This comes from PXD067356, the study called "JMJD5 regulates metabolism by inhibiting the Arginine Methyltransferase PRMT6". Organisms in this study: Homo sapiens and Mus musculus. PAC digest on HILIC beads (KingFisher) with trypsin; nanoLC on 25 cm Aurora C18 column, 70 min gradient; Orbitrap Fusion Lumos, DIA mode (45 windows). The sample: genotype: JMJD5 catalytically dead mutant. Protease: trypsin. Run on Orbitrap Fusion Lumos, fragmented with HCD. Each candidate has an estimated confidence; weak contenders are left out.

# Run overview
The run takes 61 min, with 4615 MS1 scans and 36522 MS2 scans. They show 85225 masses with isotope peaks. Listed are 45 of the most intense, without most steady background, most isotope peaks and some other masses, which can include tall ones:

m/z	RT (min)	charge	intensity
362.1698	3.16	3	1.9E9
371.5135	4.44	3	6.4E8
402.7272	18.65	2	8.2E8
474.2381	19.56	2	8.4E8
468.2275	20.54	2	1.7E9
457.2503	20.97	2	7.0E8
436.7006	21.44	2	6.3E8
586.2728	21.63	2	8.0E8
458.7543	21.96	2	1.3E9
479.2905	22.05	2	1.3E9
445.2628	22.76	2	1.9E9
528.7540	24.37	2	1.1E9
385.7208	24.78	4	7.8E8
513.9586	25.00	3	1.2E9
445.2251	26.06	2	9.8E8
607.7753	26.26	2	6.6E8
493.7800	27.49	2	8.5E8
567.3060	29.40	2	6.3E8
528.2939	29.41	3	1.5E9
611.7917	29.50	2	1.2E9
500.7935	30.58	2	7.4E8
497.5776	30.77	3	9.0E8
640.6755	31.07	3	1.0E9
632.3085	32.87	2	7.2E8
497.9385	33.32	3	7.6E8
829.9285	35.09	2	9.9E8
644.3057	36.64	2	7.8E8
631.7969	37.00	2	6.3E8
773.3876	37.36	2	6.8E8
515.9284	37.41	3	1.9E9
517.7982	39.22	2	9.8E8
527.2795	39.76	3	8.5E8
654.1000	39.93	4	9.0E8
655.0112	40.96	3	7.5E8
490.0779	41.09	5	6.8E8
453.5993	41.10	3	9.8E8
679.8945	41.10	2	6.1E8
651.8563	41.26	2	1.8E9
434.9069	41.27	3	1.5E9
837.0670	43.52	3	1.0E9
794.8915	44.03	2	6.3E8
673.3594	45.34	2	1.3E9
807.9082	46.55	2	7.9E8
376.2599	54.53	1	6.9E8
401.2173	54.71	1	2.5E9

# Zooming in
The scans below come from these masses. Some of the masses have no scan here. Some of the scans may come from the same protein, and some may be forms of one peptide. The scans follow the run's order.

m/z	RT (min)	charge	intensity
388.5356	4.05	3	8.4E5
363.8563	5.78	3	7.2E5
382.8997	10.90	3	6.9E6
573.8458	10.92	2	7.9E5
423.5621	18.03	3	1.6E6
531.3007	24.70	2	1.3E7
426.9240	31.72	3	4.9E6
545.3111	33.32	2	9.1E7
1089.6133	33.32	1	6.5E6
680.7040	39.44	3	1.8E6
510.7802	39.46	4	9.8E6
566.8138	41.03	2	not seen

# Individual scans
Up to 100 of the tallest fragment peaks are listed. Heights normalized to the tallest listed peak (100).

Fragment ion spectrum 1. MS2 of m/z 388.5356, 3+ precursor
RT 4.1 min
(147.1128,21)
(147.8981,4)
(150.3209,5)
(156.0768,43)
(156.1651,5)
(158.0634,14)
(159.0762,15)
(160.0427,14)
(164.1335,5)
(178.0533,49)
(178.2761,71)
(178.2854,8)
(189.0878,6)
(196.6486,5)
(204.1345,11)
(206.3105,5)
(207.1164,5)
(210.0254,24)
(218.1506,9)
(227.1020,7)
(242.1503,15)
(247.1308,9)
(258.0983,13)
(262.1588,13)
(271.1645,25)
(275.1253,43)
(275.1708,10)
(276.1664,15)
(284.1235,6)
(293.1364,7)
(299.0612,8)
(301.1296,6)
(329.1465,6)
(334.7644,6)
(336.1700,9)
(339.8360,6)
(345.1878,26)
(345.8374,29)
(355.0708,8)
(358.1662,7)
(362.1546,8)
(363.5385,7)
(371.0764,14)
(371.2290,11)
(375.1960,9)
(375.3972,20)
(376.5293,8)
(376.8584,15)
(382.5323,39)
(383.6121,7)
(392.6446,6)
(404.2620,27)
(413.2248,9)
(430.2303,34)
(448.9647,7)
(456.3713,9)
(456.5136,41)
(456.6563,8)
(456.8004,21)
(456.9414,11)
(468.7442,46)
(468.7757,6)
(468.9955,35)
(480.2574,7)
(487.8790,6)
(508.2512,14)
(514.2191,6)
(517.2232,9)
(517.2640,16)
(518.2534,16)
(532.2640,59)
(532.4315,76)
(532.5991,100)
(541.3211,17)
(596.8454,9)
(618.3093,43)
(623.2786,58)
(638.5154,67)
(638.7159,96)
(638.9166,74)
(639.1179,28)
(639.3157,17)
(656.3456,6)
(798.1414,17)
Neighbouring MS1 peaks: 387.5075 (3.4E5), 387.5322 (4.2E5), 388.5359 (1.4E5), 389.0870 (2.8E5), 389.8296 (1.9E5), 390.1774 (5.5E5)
Identified fragments:
147.1128,y1 +K
404.2620,y3 +TR
541.3211,y4 +H
271.1645,y4++
656.3456,y5 +D
345.1878,b3 +RST
508.2512,b4 +Y
623.2786,b5 +D
262.1588,y4-H2O++
639.3157,y5-NH3
480.2574,a4
382.5323,precursor-H2O+++
Sequence: RSTYDHTRK (75%)

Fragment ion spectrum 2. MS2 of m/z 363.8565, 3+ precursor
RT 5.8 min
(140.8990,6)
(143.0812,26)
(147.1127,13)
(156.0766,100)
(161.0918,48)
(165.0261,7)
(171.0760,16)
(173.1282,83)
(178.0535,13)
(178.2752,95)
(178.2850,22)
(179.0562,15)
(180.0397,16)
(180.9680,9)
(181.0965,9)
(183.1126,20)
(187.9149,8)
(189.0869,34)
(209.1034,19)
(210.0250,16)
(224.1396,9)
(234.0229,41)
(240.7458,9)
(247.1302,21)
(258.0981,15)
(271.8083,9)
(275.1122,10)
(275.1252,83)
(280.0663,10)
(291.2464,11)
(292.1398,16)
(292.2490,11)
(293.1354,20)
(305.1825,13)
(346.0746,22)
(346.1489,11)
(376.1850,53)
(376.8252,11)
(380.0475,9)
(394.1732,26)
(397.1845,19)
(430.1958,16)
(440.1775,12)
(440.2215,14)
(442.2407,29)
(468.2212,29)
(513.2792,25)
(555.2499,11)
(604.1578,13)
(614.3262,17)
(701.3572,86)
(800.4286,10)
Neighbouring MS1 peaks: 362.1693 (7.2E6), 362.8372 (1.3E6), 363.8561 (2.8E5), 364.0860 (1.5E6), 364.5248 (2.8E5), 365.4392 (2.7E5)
Identified fragments:
147.1127,y1 +K
305.1825,y3 +AS
442.2407,y4 +H
513.2792,y5 +A
614.3262,y6 +T
701.3572,y7 +S
800.4286,y8 +V
189.0869,b2 +TS
171.0760,b2-H2O
161.0918,a2
397.1845,int. STAH
Sequence: TSTVSTAHASK (99%)

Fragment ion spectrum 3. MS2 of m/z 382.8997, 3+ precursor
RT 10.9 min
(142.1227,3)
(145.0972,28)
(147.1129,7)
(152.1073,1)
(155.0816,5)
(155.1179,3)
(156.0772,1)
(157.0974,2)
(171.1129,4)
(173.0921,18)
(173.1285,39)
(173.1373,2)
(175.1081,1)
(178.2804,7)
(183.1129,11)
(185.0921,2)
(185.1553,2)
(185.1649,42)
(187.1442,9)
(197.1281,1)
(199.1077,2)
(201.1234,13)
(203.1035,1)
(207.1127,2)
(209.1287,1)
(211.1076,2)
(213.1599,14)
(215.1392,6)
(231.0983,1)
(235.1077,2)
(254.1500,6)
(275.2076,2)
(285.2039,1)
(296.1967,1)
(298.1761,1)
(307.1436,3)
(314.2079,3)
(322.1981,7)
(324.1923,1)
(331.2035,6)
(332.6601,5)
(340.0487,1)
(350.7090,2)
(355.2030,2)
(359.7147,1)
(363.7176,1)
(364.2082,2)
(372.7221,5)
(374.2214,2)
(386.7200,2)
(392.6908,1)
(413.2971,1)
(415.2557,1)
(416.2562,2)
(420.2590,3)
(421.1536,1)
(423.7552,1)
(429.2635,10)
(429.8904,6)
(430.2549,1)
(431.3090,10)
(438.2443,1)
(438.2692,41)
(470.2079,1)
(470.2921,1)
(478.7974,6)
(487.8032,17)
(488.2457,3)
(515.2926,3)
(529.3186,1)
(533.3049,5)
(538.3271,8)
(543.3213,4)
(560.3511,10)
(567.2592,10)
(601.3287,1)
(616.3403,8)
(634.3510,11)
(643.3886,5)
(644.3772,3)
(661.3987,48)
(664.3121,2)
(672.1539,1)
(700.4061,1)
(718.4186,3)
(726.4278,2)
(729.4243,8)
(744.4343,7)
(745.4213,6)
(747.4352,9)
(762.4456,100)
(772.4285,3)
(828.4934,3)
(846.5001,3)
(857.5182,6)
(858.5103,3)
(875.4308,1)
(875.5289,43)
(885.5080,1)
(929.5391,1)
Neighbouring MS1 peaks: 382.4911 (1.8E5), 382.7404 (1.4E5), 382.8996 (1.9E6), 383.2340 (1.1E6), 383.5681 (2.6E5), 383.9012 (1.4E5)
Identified fragments:
147.1129,y1 +K
275.2076,y2 +K
431.3090,y3 +R
560.3511,y4 +E
661.3987,y5 +T
331.2035,y5++
762.4456,y6 +T
875.5289,y7 +L
438.2692,y7++
487.8032,y8++ +V
538.3271,y9++ +T
173.0921,b2 +AT
413.2971,y3-H2O
543.3213,y4-NH3
643.3886,y5-H2O
644.3772,y5-NH3
322.1981,y5-H2O++
744.4343,y6-H2O
745.4213,y6-NH3
372.7221,y6-H2O++
857.5182,y7-H2O
858.5103,y7-NH3
429.2635,y7-H2O++
478.7974,y8-H2O++
529.3186,y9-H2O++
155.0816,b2-H2O
254.1500,b3-H2O
145.0972,a2
173.1285,int. TV-CO
175.1081,int. TT-CO
183.1129,int. TV-H2O
185.0921,int. TT-H2O
185.1649,int. VL-CO
187.1442,int. LT-CO
197.1281,int. LT-H2O
201.1234,int. TV
203.1035,int. TT
213.1599,int. VL
215.1392,int. LT
231.0983,int. TE
285.2039,int. RK
296.1967,int. TVL-H2O
314.2079,int. TVL
415.2557,int. TVLT
488.2457,int. TTER
515.2926,int. TERK
Sequence: ATVLTTERKK (99%)

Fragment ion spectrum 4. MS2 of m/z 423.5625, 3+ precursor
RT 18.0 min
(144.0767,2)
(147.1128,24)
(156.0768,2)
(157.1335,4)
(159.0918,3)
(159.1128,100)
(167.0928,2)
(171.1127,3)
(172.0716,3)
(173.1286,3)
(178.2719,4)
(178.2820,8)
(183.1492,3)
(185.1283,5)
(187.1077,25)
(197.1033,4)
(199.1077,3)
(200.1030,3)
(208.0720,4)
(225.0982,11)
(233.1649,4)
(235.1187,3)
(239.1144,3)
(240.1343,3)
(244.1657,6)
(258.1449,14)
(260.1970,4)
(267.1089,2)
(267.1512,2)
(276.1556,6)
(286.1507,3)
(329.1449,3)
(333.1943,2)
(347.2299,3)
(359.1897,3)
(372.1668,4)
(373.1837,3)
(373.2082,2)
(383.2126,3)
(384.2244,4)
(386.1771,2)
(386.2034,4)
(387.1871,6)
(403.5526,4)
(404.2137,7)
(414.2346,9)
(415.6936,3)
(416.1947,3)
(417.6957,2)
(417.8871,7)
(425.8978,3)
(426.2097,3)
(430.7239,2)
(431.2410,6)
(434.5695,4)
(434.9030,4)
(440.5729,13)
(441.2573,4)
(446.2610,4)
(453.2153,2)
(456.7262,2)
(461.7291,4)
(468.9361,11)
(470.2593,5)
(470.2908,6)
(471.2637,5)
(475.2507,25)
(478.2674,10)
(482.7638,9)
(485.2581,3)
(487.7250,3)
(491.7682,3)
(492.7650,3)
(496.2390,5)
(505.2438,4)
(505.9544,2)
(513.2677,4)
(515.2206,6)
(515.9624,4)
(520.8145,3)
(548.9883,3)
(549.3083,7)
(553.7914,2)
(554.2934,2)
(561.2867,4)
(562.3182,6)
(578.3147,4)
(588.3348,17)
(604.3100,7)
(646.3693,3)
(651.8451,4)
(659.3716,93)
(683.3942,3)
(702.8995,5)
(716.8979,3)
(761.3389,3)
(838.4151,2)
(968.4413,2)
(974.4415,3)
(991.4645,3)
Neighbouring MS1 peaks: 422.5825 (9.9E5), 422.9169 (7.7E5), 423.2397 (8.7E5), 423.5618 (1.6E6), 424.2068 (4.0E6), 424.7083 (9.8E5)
Identified fragments:
147.1128,y1 +K
260.1970,y2 +I
347.2299,y3 +S
562.3182,y6 +SGA
492.7650,y9++ +RHE
549.3083,y10++ +I
172.0716,b1 +(carb)-Q
441.2573,b3 +IR
578.3147,b4 +H
426.2097,b7++ +ESG
461.7291,b8++ +A
505.2438,b9++ +S
561.2867,b4-NH3
417.6957,b7-NH3++
453.2153,b8-NH3++
991.4645,b9-H2O
496.2390,b9-H2O++
144.0767,a1
417.8871,precursor-NH3+++
Sequence: (carb)-QIRHESGASIK (35%)

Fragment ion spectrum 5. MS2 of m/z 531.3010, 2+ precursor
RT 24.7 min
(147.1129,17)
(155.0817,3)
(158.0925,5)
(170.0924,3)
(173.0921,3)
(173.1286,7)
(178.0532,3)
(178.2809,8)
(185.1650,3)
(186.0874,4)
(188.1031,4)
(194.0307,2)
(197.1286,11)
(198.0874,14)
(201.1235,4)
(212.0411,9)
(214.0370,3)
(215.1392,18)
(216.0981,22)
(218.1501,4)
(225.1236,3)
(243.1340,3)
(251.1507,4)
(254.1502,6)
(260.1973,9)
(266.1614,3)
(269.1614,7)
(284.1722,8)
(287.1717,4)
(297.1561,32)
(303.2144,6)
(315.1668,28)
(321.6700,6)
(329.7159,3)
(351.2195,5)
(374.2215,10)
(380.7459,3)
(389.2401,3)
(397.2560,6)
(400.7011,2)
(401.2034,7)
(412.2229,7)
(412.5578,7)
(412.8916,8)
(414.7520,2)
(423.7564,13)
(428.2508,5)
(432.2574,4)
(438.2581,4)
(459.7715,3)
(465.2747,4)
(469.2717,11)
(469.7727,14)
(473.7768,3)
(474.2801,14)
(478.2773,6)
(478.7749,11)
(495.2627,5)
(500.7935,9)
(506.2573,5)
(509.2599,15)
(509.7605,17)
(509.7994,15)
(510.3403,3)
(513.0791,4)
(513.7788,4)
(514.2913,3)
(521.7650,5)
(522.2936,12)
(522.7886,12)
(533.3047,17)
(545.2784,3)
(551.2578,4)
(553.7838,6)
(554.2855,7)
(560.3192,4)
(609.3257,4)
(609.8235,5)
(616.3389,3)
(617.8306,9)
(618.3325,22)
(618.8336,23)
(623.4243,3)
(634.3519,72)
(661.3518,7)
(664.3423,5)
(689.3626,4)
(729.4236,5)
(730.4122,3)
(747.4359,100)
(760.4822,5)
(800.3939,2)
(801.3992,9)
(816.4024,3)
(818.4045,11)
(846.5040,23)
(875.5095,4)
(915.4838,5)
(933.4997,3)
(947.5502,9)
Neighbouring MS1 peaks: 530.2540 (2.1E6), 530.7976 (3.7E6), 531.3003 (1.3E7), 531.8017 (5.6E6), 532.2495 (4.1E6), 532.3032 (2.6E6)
Identified fragments:
147.1129,y1 +K
303.2144,y2 +R
432.2574,y3 +E
533.3047,y4 +T
634.3519,y5 +T
747.4359,y6 +L
374.2215,y6++
846.5040,y7 +V
423.7564,y7++
947.5502,y8 +T
474.2801,y8++
216.0981,b2 +(carb)-AT
315.1668,b3 +V
428.2508,b4 +L
915.4838,b8
616.3389,y5-H2O
729.4236,y6-H2O
730.4122,y6-NH3
414.7520,y7-H2O++
465.2747,y8-H2O++
198.0874,b2-H2O
297.1561,b3-H2O
188.1031,a2
287.1717,a3
522.2936,precursor-H2O++
522.7886,precursor-NH3++
173.1286,int. TV-CO
197.1286,int. LT-H2O
201.1235,int. TV
215.1392,int. LT
Sequence: (carb)-ATVLTTERK (85%)

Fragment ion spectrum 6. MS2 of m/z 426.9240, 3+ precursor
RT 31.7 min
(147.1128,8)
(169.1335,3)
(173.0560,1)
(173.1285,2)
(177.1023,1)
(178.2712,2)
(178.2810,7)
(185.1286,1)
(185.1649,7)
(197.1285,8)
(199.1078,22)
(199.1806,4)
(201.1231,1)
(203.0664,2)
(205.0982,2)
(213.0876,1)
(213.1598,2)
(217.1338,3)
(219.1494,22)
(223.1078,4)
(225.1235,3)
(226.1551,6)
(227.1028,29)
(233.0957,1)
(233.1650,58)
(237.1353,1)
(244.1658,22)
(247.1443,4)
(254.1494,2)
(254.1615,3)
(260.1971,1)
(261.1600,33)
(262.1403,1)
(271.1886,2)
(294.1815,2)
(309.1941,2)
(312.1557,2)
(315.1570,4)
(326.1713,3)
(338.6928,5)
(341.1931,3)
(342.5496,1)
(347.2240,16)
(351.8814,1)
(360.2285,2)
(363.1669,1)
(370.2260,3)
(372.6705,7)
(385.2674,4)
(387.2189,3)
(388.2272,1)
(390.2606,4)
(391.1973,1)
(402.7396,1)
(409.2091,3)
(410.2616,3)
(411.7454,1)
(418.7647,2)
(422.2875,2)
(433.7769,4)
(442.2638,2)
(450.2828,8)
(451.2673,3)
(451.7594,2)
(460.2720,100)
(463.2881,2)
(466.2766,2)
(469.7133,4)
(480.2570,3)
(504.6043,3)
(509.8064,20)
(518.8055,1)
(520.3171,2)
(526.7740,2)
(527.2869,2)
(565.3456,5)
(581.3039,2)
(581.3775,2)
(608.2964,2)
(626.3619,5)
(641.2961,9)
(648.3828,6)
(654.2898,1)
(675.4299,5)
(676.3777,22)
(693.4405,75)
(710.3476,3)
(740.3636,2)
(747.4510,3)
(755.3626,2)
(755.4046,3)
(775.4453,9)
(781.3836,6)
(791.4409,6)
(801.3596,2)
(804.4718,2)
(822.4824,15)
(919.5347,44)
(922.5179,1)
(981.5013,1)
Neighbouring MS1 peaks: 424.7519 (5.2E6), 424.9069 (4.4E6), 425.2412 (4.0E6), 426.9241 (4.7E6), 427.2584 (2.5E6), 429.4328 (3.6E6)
Identified fragments:
147.1128,y1 +K
244.1658,y2 +P
693.4405,y6
347.2240,y6++
822.4824,y7 +E
411.7454,y7++
919.5347,y8 +P
460.2720,y8++
509.8064,y9++ +V
261.1600,b2 +LF
360.2285,b3 +V
226.1551,y2-H2O
804.4718,y7-H2O
402.7396,y7-H2O++
451.2673,y8-H2O++
451.7594,y8-NH3++
233.1650,a2
169.1335,int. VP-CO
197.1285,int. VP
199.1078,int. PE-CO
219.1494,int. FV-CO
227.1028,int. PE
247.1443,int. FV
254.1615,int. PR
294.1815,int. PVP
326.1713,int. VPE
450.2828,int. PRPV
480.2570,int. PEPR
676.3777,int. PEPRPV
Sequence: LFVPEPRPVPK (99%)

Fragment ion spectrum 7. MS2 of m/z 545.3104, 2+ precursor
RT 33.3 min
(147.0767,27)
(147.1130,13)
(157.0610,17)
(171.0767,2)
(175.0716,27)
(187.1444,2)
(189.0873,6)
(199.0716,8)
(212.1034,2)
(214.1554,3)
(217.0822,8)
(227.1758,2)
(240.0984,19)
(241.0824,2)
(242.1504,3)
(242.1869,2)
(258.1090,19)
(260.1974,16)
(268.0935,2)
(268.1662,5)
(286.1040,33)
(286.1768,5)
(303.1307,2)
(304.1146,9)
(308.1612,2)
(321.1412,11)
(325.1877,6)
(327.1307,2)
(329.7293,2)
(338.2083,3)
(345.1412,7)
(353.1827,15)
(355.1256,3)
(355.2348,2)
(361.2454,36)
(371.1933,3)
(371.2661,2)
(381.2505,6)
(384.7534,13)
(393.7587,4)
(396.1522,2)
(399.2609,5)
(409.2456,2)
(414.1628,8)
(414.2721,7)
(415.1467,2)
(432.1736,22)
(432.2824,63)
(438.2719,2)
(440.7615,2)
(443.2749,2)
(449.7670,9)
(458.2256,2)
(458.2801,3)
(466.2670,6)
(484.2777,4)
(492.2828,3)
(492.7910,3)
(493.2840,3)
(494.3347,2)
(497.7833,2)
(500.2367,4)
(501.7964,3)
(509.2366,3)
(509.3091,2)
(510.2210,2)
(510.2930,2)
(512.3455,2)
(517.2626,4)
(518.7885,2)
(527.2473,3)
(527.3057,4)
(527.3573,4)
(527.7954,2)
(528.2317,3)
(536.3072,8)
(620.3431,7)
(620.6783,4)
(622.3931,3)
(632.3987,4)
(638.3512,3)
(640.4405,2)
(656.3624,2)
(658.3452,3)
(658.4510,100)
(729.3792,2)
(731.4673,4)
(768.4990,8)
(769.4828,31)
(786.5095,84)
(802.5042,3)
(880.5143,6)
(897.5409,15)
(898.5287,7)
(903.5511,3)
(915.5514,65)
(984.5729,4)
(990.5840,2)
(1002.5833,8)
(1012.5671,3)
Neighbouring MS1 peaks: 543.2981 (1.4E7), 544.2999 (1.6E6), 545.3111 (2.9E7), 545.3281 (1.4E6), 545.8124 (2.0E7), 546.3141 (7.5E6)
Identified fragments:
147.1130,y1 +K
260.1974,y2 +L
361.2454,y3 +T
432.2824,y4 +A
658.4510,y6 +IL
329.7293,y6++
786.5095,y7 +Q
393.7587,y7++
915.5514,y8 +E
458.2801,y8++
1002.5833,y9 +S
501.7964,y9++
175.0716,b2 +SS
304.1146,b3 +E
432.1736,b4 +Q
658.3452,b6 +IL
729.3792,b7 +A
242.1869,y2-H2O
414.2721,y4-H2O
527.3573,y5-H2O
640.4405,y6-H2O
768.4990,y7-H2O
769.4828,y7-NH3
384.7534,y7-H2O++
897.5409,y8-H2O
898.5287,y8-NH3
449.7670,y8-NH3++
984.5729,y9-H2O
492.7910,y9-H2O++
493.2840,y9-NH3++
157.0610,b2-H2O
286.1040,b3-H2O
414.1628,b4-H2O
415.1467,b4-NH3
527.2473,b5-H2O
528.2317,b5-NH3
147.0767,a2
536.3072,precursor-H2O++
189.0873,int. SE-CO
199.0716,int. SE-H2O
214.1554,int. QI-CO
217.0822,int. SE
227.1758,int. IL
240.0984,int. EQ-H2O
242.1504,int. QI
258.1090,int. EQ
268.1662,int. LAT-H2O
286.1768,int. LAT
327.1307,int. SEQ-H2O
345.1412,int. SEQ
353.1827,int. EQI-H2O
355.2348,int. QIL
371.1933,int. EQI
399.2609,int. ILAT
458.2256,int. SEQI
484.2777,int. EQIL
Sequence: SSEQILATLK (99%)

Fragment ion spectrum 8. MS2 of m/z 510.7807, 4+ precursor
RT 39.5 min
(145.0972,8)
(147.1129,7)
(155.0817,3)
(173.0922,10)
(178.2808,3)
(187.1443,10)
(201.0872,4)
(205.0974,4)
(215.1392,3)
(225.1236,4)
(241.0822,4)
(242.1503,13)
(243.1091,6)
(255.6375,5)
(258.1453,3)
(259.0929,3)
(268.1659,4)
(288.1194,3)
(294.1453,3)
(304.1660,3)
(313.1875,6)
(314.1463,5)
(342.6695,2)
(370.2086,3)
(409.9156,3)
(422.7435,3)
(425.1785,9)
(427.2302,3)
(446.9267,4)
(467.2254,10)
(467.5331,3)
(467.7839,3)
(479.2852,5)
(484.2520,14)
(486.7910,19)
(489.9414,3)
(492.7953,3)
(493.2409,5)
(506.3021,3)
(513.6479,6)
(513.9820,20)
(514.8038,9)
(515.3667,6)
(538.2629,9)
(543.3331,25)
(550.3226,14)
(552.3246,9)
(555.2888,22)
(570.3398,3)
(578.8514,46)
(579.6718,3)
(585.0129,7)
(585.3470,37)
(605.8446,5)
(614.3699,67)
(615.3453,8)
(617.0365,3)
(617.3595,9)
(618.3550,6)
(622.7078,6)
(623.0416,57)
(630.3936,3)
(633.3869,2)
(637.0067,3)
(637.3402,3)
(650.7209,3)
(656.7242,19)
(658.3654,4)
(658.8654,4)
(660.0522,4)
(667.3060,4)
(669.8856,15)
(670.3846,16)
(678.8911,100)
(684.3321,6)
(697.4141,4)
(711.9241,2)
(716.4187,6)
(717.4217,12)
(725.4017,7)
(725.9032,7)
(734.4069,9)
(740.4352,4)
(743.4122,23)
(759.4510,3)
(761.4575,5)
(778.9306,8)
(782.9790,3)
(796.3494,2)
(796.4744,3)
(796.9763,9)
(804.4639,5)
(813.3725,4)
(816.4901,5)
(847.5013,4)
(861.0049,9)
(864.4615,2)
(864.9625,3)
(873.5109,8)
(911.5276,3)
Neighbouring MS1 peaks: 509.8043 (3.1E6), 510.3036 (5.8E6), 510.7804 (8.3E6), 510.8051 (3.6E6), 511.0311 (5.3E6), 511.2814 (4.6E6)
Identified fragments:
147.1129,y1 +K
515.3667,y4 +LVR
630.3936,y5 +D
486.7910,y7++ +WR
543.3331,y8++ +L
578.8514,y9++ +A
614.3699,y10++ +A
409.9156,y10+++
678.8911,y11++ +E
743.4122,y12++ +E
778.9306,y13++ +A
864.4615,y15++ +GN
242.1503,b2 +LQ
313.1875,b3 +A
370.2086,b4 +G
484.2520,b5 +N
555.2888,b6 +A
684.3321,b7 +E
813.3725,b8 +E
570.3398,y9-NH3++
669.8856,y11-H2O++
670.3846,y11-NH3++
734.4069,y12-H2O++
225.1236,b2-NH3
467.2254,b5-NH3
538.2629,b6-NH3
667.3060,b7-NH3
796.3494,b8-NH3
173.0922,int. AE-CO
201.0872,int. AE
241.0822,int. EE-H2O
243.1091,int. AGN
259.0929,int. EE
314.1463,int. AGNA
864.9625,y15++ M+1
Sequence: LQAGNAEEAALWRDLVRK (99%)

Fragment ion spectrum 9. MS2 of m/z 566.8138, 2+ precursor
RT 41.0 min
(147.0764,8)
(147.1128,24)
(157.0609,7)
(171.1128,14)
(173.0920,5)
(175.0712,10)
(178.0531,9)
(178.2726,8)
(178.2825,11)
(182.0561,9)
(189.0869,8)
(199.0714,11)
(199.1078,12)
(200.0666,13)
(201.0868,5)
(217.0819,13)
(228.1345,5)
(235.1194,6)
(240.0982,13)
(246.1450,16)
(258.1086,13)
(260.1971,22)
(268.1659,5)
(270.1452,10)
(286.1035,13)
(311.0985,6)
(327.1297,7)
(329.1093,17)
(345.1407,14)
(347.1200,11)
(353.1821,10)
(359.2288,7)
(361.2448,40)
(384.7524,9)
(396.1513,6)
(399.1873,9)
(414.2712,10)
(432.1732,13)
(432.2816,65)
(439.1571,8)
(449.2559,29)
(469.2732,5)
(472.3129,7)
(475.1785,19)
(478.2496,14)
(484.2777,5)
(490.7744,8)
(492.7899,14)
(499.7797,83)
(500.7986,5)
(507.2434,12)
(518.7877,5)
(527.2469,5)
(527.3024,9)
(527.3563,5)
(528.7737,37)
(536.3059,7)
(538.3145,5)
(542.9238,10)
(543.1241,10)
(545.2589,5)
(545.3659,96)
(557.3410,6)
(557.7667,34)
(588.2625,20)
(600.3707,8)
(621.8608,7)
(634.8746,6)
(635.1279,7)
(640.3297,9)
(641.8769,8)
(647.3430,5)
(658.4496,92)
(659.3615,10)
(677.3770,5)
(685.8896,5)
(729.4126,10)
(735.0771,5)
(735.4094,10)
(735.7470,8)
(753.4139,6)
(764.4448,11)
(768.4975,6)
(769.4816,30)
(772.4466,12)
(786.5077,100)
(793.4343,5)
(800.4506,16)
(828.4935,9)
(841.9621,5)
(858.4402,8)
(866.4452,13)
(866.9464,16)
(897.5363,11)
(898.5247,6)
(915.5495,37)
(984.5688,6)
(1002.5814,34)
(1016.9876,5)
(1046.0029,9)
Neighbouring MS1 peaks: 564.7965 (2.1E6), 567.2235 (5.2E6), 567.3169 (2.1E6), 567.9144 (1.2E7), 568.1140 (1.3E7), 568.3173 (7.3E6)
Against scan 7, this peptide measures about 43.01 Da heavier. Recurring here: scan 7's y1, y2, y3, y4, y6, y7, y8 and y9. Moved by the same mass: scan 7's b3 to 347.1200, b4 to 475.1785.
Identified fragments:
147.1128,y1 +K
260.1971,y2 +L
361.2448,y3 +T
432.2816,y4 +A
545.3659,y5 +L
658.4496,y6 +I
786.5077,y7 +Q
915.5495,y8 +E
1002.5814,y9 +S
347.1200,b3 +(carb)-SSE
475.1785,b4 +Q
588.2625,b5 +I
414.2712,y4-H2O
527.3563,y5-H2O
768.4975,y7-H2O
769.4816,y7-NH3
384.7524,y7-H2O++
897.5363,y8-H2O
898.5247,y8-NH3
984.5688,y9-H2O
492.7899,y9-H2O++
200.0666,b2-H2O
329.1093,b3-H2O
173.0920,int. AT
189.0869,int. SE-CO
199.0714,int. SE-H2O
217.0819,int. SE
240.0982,int. EQ-H2O
258.1086,int. EQ
327.1297,int. SEQ-H2O
345.1407,int. SEQ
484.2777,int. EQIL
Sequence: (carb)-SSEQILATLK (90%)

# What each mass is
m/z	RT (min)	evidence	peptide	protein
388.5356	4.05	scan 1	RSTYDHTRK (uncertain)	WDR11, if the peptide is right
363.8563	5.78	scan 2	TSTVSTAHASK	RALGAPB
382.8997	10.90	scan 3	ATVLTTERKK	PRPF19
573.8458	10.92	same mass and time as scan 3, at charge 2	ATVLTTERKK	PRPF19
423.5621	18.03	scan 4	(carb)-QIRHESGASIK (only a guess)	HNRNPK, if the peptide is right
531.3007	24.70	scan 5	(carb)-ATVLTTERK	PRPF19
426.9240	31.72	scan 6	LFVPEPRPVPK	RALGAPB
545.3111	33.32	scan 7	SSEQILATLK	PRPF19
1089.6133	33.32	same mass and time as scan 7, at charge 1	SSEQILATLK	PRPF19
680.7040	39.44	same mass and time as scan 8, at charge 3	LQAGNAEEAALWRDLVRK	PLEKHM1
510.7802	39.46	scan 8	LQAGNAEEAALWRDLVRK	PLEKHM1
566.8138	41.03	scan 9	(carb)-SSEQILATLK	PRPF19

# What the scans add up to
- Scans 2 and 6: 2 peptides of Ral GTPase-activating protein subunit beta (RALGAPB, Q86X10). These scans cover residues 398-408 and 1004-1014 of its 1494 residues.
- Scans 3, 5, 7 and 9: 3 peptides of Pre-mRNA-processing factor 19 (PRPF19, Q9UMS4). These scans cover residues 180-189 and 252-261 of its 504 residues.